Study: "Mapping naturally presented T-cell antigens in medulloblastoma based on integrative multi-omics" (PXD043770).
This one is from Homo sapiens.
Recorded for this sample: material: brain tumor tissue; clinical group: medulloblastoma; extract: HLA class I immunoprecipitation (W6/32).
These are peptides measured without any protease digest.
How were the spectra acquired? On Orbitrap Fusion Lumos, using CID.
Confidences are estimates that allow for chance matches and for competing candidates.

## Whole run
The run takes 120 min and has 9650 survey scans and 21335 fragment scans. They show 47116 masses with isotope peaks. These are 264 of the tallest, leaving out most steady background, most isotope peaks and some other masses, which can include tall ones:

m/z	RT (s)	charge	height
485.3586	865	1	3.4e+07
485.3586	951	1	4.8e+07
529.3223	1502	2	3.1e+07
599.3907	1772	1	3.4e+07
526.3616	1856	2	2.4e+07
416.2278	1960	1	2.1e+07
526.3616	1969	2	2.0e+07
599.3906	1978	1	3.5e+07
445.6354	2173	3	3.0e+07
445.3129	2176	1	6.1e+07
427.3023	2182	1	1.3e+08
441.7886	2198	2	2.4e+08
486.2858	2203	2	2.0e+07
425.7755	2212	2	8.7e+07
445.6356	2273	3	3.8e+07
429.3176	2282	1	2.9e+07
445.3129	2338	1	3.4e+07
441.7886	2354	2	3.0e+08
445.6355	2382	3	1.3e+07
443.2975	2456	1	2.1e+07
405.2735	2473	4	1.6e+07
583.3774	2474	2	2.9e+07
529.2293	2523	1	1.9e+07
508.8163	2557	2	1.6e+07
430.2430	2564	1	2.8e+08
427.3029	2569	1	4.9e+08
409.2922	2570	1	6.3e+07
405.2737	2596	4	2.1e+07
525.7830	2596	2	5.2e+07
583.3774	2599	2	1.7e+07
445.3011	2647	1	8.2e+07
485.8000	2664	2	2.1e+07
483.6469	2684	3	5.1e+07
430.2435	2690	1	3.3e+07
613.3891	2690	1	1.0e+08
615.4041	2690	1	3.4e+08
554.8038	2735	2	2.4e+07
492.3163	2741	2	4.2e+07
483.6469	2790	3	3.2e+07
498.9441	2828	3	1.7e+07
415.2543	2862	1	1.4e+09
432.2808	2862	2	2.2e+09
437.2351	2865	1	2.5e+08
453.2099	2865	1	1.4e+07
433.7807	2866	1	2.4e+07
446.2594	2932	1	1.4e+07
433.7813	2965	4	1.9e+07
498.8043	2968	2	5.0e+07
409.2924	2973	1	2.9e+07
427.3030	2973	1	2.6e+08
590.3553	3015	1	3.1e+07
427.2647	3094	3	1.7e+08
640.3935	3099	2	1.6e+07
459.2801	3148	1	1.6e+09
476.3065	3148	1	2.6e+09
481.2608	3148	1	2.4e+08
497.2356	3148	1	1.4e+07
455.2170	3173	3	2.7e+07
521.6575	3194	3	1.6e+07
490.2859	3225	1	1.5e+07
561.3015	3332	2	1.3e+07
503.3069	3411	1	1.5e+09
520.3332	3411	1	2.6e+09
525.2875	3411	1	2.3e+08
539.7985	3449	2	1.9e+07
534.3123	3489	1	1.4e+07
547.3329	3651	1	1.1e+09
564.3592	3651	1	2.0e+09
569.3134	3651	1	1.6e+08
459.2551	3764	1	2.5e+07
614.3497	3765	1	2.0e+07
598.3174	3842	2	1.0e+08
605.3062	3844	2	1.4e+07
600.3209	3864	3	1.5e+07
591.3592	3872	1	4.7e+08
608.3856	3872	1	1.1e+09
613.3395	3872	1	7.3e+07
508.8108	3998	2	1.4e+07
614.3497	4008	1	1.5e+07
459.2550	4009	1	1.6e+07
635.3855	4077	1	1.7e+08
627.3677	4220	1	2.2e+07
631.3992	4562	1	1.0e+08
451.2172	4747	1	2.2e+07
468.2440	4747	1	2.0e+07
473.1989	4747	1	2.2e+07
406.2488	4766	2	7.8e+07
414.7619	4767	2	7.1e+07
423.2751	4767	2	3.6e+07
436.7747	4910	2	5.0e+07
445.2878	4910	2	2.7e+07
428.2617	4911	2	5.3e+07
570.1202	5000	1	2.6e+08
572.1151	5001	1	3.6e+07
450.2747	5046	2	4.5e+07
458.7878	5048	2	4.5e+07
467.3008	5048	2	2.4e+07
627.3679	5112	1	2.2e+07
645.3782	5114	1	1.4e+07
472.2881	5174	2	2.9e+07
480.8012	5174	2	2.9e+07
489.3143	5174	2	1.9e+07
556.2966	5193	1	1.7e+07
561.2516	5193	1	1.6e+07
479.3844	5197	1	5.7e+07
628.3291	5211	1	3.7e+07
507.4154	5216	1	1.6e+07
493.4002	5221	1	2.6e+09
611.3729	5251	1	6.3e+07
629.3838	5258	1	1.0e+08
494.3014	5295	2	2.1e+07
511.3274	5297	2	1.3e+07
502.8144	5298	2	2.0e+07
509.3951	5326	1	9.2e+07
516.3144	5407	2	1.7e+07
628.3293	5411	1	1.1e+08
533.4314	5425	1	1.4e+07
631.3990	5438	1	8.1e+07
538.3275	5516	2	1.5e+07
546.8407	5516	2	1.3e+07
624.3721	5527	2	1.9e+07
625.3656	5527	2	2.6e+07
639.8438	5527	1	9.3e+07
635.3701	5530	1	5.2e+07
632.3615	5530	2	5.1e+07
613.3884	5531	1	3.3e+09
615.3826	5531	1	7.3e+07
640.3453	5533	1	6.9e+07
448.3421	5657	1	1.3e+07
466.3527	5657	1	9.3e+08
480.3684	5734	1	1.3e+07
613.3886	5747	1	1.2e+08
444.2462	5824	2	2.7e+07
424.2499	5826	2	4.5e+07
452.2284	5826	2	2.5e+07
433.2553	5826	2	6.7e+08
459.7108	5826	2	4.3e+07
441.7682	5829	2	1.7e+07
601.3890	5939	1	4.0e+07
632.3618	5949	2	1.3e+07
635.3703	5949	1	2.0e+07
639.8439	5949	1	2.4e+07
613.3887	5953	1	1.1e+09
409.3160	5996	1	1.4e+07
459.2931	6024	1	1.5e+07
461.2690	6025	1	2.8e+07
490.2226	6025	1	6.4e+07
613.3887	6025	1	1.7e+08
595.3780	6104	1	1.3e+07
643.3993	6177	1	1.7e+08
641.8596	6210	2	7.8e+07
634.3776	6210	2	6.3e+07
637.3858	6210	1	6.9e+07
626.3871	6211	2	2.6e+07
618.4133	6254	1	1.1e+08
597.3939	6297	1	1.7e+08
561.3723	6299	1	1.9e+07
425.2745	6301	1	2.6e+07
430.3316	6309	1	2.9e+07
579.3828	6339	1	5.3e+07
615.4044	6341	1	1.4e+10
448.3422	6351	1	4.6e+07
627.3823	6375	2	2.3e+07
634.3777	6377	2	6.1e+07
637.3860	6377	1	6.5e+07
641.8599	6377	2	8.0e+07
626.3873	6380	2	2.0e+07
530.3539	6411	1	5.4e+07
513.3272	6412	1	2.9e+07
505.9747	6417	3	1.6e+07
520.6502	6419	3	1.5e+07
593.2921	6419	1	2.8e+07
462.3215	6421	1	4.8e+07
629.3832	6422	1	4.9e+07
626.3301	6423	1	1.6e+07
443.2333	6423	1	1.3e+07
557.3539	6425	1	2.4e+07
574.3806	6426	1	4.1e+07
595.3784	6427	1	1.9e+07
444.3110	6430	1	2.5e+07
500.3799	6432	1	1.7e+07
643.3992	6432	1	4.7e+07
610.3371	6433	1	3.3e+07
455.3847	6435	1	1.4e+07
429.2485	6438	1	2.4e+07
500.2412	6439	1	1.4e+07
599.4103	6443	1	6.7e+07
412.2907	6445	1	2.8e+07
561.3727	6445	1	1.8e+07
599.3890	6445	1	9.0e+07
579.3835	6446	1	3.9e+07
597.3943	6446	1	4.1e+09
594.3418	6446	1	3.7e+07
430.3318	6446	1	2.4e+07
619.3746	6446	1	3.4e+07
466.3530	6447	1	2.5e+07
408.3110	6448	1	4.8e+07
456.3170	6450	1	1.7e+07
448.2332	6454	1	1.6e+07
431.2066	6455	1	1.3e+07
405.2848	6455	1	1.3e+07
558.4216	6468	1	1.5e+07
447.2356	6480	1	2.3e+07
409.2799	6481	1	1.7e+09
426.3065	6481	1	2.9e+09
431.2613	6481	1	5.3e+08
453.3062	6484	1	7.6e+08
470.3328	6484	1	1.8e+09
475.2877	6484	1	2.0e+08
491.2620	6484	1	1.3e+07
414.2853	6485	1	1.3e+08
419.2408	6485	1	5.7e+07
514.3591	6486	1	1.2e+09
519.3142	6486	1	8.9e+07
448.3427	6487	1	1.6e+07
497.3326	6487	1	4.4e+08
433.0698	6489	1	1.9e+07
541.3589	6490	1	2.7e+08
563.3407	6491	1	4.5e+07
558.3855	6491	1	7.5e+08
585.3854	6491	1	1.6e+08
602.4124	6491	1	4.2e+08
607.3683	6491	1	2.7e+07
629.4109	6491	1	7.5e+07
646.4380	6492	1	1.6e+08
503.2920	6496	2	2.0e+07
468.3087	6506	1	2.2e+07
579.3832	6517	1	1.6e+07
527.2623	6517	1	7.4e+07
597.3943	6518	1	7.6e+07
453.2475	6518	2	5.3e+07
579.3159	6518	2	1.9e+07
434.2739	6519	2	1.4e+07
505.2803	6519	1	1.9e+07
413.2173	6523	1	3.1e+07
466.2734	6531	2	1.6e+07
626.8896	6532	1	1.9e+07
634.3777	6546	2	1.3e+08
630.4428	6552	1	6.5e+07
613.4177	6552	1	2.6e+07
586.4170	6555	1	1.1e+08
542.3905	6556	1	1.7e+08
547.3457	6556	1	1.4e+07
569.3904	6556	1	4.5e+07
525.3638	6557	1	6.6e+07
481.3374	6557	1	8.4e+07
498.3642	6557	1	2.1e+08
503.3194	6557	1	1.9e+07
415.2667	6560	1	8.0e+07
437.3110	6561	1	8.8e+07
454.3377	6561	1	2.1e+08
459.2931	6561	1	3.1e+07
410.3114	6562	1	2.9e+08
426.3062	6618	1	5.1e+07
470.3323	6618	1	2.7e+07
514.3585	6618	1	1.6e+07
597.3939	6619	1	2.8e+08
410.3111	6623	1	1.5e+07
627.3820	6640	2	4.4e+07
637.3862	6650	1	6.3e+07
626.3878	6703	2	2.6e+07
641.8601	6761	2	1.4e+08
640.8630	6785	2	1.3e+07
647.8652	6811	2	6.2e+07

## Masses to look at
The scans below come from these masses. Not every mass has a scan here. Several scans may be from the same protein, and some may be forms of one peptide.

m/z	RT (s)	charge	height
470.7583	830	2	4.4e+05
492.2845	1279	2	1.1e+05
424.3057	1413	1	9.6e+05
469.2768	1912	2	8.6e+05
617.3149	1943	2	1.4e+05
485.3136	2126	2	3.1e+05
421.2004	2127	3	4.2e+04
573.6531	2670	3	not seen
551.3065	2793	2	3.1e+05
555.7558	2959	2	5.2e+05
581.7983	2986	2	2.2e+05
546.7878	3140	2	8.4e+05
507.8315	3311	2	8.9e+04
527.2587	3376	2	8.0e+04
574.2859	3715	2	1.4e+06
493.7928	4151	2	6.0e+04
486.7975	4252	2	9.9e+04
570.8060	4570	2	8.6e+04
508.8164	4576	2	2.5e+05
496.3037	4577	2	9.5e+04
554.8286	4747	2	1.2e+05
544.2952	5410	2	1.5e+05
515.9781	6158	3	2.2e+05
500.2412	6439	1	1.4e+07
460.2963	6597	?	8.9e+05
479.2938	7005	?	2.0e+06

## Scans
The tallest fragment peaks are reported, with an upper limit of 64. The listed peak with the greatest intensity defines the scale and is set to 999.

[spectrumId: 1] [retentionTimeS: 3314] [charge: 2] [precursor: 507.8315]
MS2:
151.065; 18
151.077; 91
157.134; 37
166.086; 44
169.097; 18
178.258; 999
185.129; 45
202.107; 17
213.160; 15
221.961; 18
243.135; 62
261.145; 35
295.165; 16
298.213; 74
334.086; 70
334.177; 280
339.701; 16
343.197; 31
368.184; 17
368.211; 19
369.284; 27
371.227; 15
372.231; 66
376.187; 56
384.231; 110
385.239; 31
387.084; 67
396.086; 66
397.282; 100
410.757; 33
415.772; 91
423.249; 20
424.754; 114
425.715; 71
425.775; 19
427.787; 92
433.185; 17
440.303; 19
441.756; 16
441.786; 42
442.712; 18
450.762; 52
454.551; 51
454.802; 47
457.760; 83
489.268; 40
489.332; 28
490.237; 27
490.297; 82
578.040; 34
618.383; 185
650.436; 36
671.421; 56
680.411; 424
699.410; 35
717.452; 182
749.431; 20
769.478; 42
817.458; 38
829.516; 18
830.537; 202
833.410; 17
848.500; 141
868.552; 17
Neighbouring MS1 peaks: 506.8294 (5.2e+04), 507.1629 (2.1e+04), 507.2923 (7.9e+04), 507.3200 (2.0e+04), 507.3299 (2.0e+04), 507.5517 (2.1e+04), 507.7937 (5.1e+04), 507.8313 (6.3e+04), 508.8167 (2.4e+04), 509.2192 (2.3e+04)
Best match: ALLVELTKK (65%); else AIIVGSIITK (25%)
The fragments do not clearly separate these candidates.
Annotation (top candidate): 830.537 is y7; 618.383 is y5; 717.452 is y6; 397.282 is b4; 415.772 is y7 2+; 298.213 is b3; 185.129 is b2; 157.134 is a2; 369.284 is a4; 425.775 is b8-H2O 2+; 868.552 is b8

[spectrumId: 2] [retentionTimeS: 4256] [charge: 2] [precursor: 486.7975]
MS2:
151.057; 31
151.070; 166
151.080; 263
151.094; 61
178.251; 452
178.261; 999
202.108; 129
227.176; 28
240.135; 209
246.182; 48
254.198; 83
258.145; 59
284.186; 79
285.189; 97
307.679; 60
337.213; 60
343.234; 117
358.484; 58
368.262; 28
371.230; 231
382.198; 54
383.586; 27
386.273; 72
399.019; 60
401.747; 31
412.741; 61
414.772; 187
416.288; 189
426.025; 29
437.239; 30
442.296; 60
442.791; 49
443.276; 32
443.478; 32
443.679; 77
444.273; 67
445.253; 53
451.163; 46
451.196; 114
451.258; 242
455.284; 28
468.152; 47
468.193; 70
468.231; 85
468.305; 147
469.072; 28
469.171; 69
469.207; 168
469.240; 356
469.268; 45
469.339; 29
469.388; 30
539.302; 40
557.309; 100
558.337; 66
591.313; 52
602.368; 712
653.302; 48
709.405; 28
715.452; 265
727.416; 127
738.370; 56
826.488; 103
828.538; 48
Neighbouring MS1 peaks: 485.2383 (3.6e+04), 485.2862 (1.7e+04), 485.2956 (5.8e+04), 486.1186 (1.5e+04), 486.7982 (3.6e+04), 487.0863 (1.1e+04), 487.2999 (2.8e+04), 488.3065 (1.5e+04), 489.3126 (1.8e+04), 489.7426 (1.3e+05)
Best match: GSLLWGLVK (99%)
Annotation: 602.368 is y5; 715.452 is y6; 371.230 is b4; 240.135 is b3-H2O; 416.288 is y4; 414.772 is y7 2+; 727.416 is b7; 343.234 is a4; 826.488 is b8; 557.309 is b5; 258.145 is b3; 246.182 is y2; 828.538 is y7; 539.302 is b5-H2O; 709.405 is b7-H2O

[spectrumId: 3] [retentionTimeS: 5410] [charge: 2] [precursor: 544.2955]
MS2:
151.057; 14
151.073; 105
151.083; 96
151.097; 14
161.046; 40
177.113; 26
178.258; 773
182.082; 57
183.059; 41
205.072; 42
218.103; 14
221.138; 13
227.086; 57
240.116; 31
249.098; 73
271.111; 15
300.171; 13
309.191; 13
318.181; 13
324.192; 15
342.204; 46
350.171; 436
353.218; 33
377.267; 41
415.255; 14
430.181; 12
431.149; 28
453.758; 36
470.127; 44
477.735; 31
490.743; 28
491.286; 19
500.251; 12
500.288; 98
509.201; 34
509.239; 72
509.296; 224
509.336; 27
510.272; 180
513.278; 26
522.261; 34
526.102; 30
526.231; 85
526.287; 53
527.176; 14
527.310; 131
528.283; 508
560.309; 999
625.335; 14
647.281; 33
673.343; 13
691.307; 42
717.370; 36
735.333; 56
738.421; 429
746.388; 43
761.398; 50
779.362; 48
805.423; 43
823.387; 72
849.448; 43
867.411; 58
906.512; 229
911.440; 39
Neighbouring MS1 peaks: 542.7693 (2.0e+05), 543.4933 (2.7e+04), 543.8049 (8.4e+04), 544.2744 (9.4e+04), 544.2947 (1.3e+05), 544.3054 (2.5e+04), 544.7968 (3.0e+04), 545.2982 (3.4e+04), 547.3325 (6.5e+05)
Best match: EVLWPLPAY (99%)
Annotation: 560.309 is y5; 528.283 is b4; 350.171 is y3; 738.421 is b6; 906.512 is b8; 510.272 is b4-H2O; 500.288 is a4; 182.082 is y1; 342.204 is b3; 746.388 is y6; 324.192 is b3-H2O; 625.335 is b5; 300.171 is internal-LW

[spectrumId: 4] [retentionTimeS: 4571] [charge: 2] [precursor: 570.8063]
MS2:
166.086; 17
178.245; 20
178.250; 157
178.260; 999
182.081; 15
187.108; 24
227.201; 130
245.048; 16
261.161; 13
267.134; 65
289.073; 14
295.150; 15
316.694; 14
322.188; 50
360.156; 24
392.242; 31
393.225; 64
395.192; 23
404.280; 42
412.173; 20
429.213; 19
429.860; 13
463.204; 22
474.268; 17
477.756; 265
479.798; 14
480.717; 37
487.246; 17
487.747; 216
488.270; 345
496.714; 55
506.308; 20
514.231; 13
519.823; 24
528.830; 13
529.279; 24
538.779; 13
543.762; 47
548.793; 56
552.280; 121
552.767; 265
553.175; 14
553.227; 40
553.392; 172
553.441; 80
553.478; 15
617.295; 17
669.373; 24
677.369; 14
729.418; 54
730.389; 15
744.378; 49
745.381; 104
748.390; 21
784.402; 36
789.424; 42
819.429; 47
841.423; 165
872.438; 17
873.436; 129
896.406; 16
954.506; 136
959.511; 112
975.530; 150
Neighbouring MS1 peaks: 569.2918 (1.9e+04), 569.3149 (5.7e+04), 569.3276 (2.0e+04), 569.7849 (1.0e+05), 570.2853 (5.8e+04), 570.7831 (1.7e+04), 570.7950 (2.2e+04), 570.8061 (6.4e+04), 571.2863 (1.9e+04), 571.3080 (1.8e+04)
Best match: SVIGDYLARF (99%)
Annotation: 488.270 is b9 2+; 477.756 is y8 2+; 841.423 is y7; 975.530 is b9; 954.506 is y8; 393.225 is y3; 322.188 is y2; 819.429 is b8; 784.402 is y6; 669.373 is y5; 187.108 is b2; 748.390 is b7; 506.308 is y4; 166.086 is y1; 617.295 is b6-H2O
Probably mixed in: M[+15.9949]PFAPAIQTF (2+), giving 267.134 is y2; 395.192 is y3; 463.204 is b4; 744.378 is b7; 872.438 is b8

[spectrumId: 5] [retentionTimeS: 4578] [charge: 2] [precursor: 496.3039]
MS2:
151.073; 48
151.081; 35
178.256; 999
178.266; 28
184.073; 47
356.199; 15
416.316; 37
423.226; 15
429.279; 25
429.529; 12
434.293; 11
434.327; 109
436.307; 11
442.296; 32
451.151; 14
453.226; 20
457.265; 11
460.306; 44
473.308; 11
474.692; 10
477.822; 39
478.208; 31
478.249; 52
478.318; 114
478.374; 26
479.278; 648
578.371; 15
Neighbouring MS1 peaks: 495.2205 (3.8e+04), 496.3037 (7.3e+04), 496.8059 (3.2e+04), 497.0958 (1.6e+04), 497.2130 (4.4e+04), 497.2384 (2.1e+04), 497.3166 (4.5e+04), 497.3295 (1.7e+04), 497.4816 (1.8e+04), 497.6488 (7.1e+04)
Best match: no peptide assigned

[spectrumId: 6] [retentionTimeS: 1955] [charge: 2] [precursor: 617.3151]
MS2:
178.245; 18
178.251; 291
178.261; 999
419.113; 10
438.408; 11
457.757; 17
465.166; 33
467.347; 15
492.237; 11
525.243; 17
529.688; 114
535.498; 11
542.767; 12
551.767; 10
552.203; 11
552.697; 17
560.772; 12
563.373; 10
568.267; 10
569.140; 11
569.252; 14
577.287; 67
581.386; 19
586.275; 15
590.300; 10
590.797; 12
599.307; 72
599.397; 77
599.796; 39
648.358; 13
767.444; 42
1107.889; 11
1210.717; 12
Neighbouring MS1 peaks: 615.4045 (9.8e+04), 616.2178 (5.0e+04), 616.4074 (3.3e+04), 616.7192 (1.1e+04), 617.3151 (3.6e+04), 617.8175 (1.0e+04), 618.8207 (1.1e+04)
Best match: no peptide assigned

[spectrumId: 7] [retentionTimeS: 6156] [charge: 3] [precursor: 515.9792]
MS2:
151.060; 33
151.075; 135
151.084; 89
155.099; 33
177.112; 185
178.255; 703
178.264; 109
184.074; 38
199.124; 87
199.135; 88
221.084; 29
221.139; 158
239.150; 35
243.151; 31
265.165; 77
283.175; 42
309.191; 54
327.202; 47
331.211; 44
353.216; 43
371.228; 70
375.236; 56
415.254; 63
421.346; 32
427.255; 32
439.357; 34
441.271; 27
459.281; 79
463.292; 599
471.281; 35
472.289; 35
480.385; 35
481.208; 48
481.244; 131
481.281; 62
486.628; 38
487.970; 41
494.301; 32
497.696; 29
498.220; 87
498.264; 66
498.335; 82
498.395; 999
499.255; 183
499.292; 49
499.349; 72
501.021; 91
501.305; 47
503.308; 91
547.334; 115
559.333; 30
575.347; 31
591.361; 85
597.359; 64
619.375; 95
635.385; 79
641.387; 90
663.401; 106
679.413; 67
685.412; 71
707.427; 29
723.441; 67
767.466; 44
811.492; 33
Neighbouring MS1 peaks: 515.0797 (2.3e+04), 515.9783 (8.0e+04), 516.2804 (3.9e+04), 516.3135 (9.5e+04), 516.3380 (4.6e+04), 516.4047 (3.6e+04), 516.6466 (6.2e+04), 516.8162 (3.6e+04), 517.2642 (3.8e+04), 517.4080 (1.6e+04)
Best match: no confident match

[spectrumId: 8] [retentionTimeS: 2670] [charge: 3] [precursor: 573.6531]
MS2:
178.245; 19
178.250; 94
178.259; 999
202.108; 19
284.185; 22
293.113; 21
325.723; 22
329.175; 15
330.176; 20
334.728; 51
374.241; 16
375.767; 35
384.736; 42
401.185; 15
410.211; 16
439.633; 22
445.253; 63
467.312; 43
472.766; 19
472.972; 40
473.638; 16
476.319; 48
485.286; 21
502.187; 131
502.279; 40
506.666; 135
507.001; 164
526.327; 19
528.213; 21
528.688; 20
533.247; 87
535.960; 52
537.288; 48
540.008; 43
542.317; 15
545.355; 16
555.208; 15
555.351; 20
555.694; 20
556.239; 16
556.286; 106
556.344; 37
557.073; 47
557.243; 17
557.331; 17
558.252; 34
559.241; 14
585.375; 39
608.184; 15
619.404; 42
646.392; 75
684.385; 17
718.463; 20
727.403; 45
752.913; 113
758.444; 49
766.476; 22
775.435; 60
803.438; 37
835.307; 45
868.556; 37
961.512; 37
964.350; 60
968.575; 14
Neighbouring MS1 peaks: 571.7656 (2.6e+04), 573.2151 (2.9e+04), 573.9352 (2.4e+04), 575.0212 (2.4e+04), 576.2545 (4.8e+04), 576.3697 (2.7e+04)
Best match: ITHRIHWESASLLR (90%)
Annotation: 752.913 is y12 2+; 646.392 is y6; 775.435 is y7; 535.960 is y13 3+; 758.444 is b6; 537.288 is b8 2+; 502.279 is y12 3+; 803.438 is y13 2+; 961.512 is y8; 472.766 is b7 2+; 684.385 is y11 2+

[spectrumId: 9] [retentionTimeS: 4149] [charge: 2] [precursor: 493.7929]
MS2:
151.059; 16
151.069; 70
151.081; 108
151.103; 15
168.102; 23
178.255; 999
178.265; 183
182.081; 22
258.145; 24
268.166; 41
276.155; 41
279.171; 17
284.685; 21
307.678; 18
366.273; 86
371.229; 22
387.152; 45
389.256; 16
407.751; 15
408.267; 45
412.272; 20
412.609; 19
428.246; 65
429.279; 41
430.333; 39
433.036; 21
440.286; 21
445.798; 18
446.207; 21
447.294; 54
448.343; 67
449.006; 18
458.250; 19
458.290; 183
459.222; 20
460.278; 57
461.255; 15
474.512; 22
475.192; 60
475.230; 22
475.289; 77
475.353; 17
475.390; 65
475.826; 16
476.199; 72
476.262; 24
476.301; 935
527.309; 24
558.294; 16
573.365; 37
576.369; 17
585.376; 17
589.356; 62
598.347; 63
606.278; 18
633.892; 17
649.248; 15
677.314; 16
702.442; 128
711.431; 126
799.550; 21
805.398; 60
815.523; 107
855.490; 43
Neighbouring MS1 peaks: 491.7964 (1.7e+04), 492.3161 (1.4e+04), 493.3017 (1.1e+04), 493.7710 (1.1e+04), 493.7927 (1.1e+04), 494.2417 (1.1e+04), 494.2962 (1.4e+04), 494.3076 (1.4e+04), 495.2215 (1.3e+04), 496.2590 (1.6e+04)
Best match: ARWLALGSL (90%)
Annotation: 711.431 is b6; 428.246 is b8 2+; 598.347 is b5; 460.278 is y5; 855.490 is b8; 276.155 is y3; 573.365 is y6; 258.145 is y3-H2O; 527.309 is b4; 371.229 is y4-H2O

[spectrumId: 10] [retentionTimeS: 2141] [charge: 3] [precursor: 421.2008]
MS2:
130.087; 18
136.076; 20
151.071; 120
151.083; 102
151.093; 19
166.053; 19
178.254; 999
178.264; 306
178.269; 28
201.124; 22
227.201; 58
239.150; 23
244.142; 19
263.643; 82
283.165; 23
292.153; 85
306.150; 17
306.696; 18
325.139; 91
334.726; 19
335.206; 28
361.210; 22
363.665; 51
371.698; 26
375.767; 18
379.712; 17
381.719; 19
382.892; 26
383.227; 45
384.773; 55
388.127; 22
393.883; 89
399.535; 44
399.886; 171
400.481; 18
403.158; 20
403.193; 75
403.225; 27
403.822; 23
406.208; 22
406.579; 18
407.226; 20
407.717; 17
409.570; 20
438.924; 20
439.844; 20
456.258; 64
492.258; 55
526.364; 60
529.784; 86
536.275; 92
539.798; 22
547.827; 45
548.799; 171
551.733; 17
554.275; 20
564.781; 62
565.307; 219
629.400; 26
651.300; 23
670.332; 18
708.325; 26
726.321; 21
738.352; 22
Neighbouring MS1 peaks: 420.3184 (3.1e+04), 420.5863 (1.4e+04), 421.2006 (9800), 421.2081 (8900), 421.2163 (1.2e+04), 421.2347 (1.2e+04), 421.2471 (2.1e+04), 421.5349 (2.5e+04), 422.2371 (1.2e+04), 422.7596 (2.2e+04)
Best match: SRFYGDLM[+15.9949]EK (90%)
Annotation: 536.275 is y4; 363.665 is b6 2+; 708.325 is y6; 651.300 is y5; 726.321 is b6; 136.076 is immonium Y; 554.275 is b4; 244.142 is b2; 130.087 is y1-NH3; 306.150 is b5 2+

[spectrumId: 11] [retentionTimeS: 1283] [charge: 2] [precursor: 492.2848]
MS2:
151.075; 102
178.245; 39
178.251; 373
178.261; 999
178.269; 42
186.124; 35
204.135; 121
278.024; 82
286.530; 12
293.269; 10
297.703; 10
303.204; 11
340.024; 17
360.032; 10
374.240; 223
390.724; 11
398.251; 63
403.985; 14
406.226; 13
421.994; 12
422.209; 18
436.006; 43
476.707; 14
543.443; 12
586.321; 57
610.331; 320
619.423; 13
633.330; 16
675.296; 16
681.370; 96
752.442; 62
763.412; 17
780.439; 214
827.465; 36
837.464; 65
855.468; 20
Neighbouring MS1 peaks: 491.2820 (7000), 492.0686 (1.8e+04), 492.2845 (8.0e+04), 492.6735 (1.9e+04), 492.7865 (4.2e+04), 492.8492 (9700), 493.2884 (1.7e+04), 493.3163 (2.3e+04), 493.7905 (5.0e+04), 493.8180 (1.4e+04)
Best match: RAAVPDAVGK (99%)
Annotation: 610.331 is b6; 374.240 is y4; 780.439 is b8; 204.135 is y2; 681.370 is b7; 837.464 is b9; 398.251 is b4; 752.442 is a8; 586.321 is y6; 827.465 is y9; 186.124 is y2-H2O; 763.412 is b8-NH3; 390.724 is b8 2+; 303.204 is y3

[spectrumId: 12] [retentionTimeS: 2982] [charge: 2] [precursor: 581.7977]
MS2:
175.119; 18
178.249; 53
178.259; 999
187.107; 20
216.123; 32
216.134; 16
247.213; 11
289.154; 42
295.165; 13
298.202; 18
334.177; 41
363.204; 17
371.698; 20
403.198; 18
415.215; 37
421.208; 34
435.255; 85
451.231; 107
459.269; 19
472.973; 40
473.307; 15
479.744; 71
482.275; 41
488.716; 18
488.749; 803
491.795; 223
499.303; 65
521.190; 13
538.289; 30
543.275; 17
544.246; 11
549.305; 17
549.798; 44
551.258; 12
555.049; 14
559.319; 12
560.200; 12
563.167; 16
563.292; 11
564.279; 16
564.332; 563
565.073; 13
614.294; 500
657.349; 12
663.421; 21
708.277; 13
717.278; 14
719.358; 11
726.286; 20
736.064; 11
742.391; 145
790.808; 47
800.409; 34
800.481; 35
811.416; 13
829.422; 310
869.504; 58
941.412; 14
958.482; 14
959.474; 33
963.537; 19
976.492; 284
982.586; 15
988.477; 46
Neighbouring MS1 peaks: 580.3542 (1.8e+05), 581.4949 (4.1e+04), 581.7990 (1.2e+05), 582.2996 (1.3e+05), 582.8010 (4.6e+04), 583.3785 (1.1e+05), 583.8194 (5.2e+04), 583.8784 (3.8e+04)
Best match: SVFSKYFER (99%)
Annotation: 488.749 is y7 2+; 614.294 is y4; 829.422 is y6; 976.492 is y7; 742.391 is y5; 451.231 is y3; 479.744 is y7-H2O 2+; 988.477 is b8; 334.177 is b3; 415.215 is y6 2+; 421.208 is b4; 371.698 is y5 2+; 187.107 is b2; 175.119 is y1; 403.198 is b4-H2O; 549.305 is b5; 363.204 is internal-FSK; 216.134 is internal-SK; 958.482 is y7-H2O; 811.416 is y6-H2O

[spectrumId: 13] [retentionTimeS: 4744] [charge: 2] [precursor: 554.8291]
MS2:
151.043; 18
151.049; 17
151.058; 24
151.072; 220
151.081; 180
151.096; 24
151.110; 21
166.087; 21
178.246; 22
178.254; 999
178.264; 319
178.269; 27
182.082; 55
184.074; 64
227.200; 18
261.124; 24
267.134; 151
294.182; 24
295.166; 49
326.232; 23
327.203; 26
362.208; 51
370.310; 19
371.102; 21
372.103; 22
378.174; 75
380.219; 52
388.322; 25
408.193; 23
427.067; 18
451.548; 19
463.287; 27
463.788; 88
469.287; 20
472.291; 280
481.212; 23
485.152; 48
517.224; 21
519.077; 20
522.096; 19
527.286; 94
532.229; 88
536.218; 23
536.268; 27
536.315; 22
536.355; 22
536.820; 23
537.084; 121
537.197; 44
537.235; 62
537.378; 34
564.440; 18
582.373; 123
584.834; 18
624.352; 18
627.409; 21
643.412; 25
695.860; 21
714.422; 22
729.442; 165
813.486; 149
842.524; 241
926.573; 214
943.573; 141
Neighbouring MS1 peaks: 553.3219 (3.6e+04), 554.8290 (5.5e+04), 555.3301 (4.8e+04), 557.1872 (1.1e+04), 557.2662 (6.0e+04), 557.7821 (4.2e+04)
Best match: ARIQIFLTF (99%)
Annotation: 472.291 is b8 2+; 842.524 is b7; 729.442 is b6; 267.134 is y2; 943.573 is b8; 582.373 is b5; 527.286 is y4; 380.219 is y3; 362.208 is y3-H2O; 463.287 is b8-H2O 2+; 166.087 is y1; 469.287 is b4

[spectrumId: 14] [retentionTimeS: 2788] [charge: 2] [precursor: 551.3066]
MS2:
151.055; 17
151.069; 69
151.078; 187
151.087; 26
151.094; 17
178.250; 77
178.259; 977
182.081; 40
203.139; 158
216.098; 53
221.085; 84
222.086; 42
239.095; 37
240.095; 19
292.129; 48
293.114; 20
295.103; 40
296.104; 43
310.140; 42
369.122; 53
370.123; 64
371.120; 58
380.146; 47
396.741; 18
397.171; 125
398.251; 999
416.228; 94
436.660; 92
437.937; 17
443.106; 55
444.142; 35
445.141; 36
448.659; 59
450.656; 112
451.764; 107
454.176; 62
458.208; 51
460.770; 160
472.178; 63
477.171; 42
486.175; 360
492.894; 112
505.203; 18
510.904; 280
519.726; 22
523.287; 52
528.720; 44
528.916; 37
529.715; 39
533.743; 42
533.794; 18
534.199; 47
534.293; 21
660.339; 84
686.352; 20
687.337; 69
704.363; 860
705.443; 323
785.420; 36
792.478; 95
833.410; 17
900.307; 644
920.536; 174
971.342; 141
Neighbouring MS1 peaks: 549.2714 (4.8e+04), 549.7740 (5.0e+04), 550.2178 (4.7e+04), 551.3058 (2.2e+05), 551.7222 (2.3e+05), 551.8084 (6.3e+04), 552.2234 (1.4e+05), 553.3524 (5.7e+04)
Best match: RLQPPLSQY (99%)
Annotation: 398.251 is b3; 704.363 is y6; 705.443 is b6; 920.536 is b8; 460.770 is b8 2+; 397.171 is y3; 451.764 is b8-H2O 2+; 792.478 is b7; 687.337 is y6-NH3; 523.287 is internal-PPLSQ; 292.129 is y2-H2O; 380.146 is y3-NH3; 310.140 is y2; 182.081 is y1; 686.352 is y6-H2O; 293.114 is y2-NH3; 396.741 is b7 2+

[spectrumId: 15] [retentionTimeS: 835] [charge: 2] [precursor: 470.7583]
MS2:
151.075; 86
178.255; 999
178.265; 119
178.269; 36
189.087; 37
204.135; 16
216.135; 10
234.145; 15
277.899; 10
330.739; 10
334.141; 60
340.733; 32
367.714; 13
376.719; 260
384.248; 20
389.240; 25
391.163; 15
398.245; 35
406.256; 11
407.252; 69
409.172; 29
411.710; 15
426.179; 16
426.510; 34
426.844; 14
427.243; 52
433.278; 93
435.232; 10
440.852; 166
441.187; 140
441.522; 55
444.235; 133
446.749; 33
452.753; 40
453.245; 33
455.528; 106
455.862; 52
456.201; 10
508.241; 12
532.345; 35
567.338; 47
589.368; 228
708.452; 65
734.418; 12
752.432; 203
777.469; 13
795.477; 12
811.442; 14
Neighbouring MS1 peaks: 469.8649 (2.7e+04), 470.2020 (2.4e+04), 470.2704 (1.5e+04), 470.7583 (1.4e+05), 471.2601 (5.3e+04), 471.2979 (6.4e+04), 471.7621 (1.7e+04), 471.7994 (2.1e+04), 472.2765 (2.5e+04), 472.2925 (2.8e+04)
Best match: STYGVTKGK (99%)
Annotation: 376.719 is y7 2+; 589.368 is y6; 752.432 is y7; 433.278 is y4; 334.141 is b3-H2O; 427.243 is y8 2+; 189.087 is b2; 532.345 is y5; 409.172 is b4; 204.135 is y2; 391.163 is b4-H2O; 367.714 is y7-H2O 2+; 734.418 is y7-H2O; 508.241 is b5

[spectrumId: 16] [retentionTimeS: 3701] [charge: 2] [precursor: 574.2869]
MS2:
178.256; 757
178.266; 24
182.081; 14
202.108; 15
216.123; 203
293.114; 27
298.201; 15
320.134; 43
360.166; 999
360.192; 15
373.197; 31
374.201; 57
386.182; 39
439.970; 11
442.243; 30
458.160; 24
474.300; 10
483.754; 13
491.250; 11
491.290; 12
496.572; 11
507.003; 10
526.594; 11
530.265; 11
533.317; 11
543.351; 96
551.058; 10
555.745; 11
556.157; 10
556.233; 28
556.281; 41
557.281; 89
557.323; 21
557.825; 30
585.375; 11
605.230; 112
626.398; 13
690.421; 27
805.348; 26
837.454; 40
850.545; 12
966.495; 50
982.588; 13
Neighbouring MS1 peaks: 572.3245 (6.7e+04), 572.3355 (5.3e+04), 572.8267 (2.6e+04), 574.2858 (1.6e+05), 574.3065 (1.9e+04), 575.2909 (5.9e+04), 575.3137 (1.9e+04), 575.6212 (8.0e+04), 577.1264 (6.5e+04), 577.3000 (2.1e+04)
Best match: KTLSIFM[+15.9949]EY (90%)
Annotation: 605.230 is y4; 543.351 is b5; 966.495 is b8; 837.454 is b7; 690.421 is b6; 293.114 is y2-H2O; 805.348 is y6; 458.160 is y3; 182.081 is y1; 483.754 is b8 2+

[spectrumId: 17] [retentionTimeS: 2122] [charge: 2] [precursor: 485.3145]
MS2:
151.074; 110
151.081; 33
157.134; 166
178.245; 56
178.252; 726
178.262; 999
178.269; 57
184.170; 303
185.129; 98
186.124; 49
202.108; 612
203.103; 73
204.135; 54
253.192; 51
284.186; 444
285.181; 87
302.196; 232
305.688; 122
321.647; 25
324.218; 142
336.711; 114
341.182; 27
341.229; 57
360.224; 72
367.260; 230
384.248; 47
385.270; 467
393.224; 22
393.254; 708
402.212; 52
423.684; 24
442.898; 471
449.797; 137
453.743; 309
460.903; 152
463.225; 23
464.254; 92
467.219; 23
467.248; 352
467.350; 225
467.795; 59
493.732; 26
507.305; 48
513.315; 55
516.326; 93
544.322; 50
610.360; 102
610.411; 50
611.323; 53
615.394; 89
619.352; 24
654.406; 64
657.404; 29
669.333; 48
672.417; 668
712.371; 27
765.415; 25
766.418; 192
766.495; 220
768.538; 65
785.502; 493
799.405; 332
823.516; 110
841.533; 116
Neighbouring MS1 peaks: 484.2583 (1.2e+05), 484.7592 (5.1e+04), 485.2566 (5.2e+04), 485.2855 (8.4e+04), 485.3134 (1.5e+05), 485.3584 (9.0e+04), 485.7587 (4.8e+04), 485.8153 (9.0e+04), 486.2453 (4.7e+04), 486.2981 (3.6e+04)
Best match: unassigned

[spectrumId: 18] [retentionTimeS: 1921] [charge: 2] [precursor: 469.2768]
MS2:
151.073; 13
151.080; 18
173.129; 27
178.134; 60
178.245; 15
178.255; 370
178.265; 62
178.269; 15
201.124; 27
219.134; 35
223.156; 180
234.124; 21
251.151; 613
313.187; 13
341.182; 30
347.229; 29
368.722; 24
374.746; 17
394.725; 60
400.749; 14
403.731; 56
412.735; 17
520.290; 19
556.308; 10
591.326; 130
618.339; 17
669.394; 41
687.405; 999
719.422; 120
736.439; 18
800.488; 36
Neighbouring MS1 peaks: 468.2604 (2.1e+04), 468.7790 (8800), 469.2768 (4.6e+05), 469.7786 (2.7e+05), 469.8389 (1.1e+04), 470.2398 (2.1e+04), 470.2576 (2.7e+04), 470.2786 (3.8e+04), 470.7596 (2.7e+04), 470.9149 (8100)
Best match: HLPSGVKSL (99%)
Annotation: 687.405 is y7; 251.151 is b2; 223.156 is a2; 591.326 is b6; 719.422 is b7; 394.725 is b8-H2O 2+; 403.731 is b8 2+; 669.394 is y7-H2O; 800.488 is y8; 219.134 is y2; 341.182 is internal-PSGV; 347.229 is y3; 201.124 is y2-H2O; 400.749 is y8 2+; 556.308 is internal-PSGVKS

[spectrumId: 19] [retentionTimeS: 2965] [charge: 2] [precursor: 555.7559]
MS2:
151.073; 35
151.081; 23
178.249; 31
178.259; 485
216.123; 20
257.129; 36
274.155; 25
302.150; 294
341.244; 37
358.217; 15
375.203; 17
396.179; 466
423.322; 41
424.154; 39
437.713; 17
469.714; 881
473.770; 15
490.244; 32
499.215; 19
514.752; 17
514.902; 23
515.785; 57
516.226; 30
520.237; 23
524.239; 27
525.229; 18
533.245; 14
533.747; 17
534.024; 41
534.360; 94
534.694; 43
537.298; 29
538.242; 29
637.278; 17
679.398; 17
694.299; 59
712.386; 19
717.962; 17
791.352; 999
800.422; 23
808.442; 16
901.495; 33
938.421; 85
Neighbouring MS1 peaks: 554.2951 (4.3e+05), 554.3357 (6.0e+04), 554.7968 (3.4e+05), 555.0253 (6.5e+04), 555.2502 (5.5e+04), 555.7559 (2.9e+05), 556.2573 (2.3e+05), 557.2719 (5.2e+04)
Best match: ATFPGM[+15.9949]WER (99%)
Annotation: 791.352 is y6; 469.714 is y7 2+; 396.179 is y6 2+; 302.150 is b3-H2O; 938.421 is y7; 694.299 is y5; 490.244 is y3; 520.237 is y8 2+; 437.713 is y7-CH4SO 2+; 637.278 is y4

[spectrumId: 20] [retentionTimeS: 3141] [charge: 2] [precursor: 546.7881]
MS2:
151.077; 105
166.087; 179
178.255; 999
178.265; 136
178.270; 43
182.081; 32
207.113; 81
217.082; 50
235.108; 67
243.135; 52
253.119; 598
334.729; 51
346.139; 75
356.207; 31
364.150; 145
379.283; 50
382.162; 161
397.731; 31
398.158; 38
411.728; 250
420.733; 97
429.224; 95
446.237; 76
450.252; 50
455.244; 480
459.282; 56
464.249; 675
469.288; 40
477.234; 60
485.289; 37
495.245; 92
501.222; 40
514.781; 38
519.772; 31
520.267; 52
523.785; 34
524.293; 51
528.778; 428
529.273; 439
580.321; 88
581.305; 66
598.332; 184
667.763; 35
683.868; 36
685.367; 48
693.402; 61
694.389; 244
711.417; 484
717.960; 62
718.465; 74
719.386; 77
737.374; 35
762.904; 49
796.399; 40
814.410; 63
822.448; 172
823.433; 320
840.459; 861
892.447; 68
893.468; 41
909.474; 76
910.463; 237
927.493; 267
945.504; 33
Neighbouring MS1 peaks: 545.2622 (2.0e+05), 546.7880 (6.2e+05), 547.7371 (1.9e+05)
Best match: QARIEIESF (99%)
Annotation: 840.459 is b7; 464.249 is b8 2+; 253.119 is y2; 711.417 is b6; 455.244 is b8-H2O 2+; 823.433 is b7-NH3; 927.493 is b8; 411.728 is b7-H2O 2+; 694.389 is b6-NH3; 910.463 is b8-NH3; 598.332 is b5; 166.087 is y1; 822.448 is b7-H2O; 382.162 is y3; 364.150 is y3-H2O; 420.733 is b7 2+; 495.245 is y4; 580.321 is b5-H2O; 909.474 is b8-H2O; 235.108 is y2-H2O; 581.305 is b5-NH3; 693.402 is b6-H2O; 477.234 is y4-H2O; 243.135 is internal-IE; 217.082 is internal-ES; 893.468 is y7; 469.288 is b4; 737.374 is y6; 356.207 is b3

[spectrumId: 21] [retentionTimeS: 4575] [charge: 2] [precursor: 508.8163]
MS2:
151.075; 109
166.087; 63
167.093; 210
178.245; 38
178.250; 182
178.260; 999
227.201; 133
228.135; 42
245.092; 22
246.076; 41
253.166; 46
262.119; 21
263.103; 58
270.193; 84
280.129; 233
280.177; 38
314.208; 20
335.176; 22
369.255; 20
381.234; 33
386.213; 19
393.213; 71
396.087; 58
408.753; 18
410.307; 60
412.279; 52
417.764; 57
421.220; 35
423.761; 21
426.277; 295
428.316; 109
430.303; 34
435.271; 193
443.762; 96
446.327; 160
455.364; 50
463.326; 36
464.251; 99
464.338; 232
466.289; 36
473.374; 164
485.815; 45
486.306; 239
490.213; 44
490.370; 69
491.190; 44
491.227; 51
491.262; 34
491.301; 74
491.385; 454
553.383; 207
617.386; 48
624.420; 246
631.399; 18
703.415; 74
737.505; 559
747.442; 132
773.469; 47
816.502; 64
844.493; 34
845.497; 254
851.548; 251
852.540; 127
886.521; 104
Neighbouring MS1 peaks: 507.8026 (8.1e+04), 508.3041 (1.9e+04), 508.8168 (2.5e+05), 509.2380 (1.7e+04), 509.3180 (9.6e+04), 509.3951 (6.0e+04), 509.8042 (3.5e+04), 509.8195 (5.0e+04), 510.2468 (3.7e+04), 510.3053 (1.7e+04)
Best match: IRLGLALNF (99%)
Annotation: 737.505 is b7; 426.277 is b8 2+; 851.548 is b8; 624.420 is b6; 280.129 is y2; 553.383 is b5; 747.442 is y7; 886.521 is y8-NH3; 464.251 is y4; 443.762 is y8-NH3 2+; 270.193 is b2; 393.213 is y3; 166.087 is y1; 263.103 is y2-NH3; 417.764 is b8-NH3 2+; 253.166 is b2-NH3; 262.119 is y2-H2O; 369.255 is b7 2+

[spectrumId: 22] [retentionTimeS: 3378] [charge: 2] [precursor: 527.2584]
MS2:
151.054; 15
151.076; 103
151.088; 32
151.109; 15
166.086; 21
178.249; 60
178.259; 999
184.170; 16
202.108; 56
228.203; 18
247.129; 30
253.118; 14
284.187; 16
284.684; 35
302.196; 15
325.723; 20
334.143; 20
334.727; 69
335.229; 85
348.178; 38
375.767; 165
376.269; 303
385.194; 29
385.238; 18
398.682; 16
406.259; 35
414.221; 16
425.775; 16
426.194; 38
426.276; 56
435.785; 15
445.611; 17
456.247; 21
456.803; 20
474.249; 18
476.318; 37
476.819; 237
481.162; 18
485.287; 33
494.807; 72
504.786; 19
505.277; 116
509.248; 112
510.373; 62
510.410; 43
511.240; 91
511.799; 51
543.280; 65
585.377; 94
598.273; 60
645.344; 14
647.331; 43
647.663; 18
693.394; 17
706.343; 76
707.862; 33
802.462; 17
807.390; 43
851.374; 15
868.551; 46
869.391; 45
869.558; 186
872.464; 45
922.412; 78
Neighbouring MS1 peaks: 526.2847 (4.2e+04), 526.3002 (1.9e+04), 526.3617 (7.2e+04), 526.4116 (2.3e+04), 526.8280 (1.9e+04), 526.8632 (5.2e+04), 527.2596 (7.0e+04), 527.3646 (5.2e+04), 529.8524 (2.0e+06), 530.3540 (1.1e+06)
Best match: ALPSSSYTDL (90%)
Annotation: 511.240 is y4; 922.412 is b9; 706.343 is b7; 543.280 is b6; 598.273 is y5; 869.391 is y8; 807.390 is b8; 348.178 is y3; 247.129 is y2; 456.247 is b5; 851.374 is y8-H2O

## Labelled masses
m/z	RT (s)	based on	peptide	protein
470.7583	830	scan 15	STYGVTKGK	HNRNPUL2
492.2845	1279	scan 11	RAAVPDAVGK	ATP1A3 (or a close relative)
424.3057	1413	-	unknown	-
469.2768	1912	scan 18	HLPSGVKSL	SGCB
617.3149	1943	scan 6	unknown	-
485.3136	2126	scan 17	unknown	-
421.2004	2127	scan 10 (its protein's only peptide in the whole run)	SRFYGDLM[+15.9949]EK	DDX23 (rests on one peptide)
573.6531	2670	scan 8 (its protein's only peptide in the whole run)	ITHRIHWESASLLR	C3 (rests on one peptide)
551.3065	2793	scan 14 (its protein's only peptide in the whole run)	RLQPPLSQY	TNR (rests on one peptide)
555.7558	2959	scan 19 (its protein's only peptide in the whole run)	ATFPGM[+15.9949]WER	KYAT3 (rests on one peptide)
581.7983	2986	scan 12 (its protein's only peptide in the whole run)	SVFSKYFER	RIGI (rests on one peptide)
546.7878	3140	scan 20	QARIEIESF	HSPA5
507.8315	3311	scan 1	ALLVELTKK (uncertain)	-
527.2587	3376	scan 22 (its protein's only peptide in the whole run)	ALPSSSYTDL	PPARD (rests on one peptide)
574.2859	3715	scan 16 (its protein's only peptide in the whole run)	KTLSIFM[+15.9949]EY	MAP3K2 (rests on one peptide)
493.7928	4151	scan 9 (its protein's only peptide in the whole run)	ARWLALGSL	ENDOD1 (rests on one peptide)
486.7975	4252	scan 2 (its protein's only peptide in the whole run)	GSLLWGLVK	PRKCD (rests on one peptide)
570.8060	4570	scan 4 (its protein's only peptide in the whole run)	SVIGDYLARF	UBTF (rests on one peptide)
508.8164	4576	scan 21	IRLGLALNF	YWHAH (or a close relative)
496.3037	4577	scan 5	unknown	-
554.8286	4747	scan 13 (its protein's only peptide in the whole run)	ARIQIFLTF	SLC7A11 (rests on one peptide)
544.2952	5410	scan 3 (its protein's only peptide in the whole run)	EVLWPLPAY	DPM3 (rests on one peptide)
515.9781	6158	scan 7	unknown	-
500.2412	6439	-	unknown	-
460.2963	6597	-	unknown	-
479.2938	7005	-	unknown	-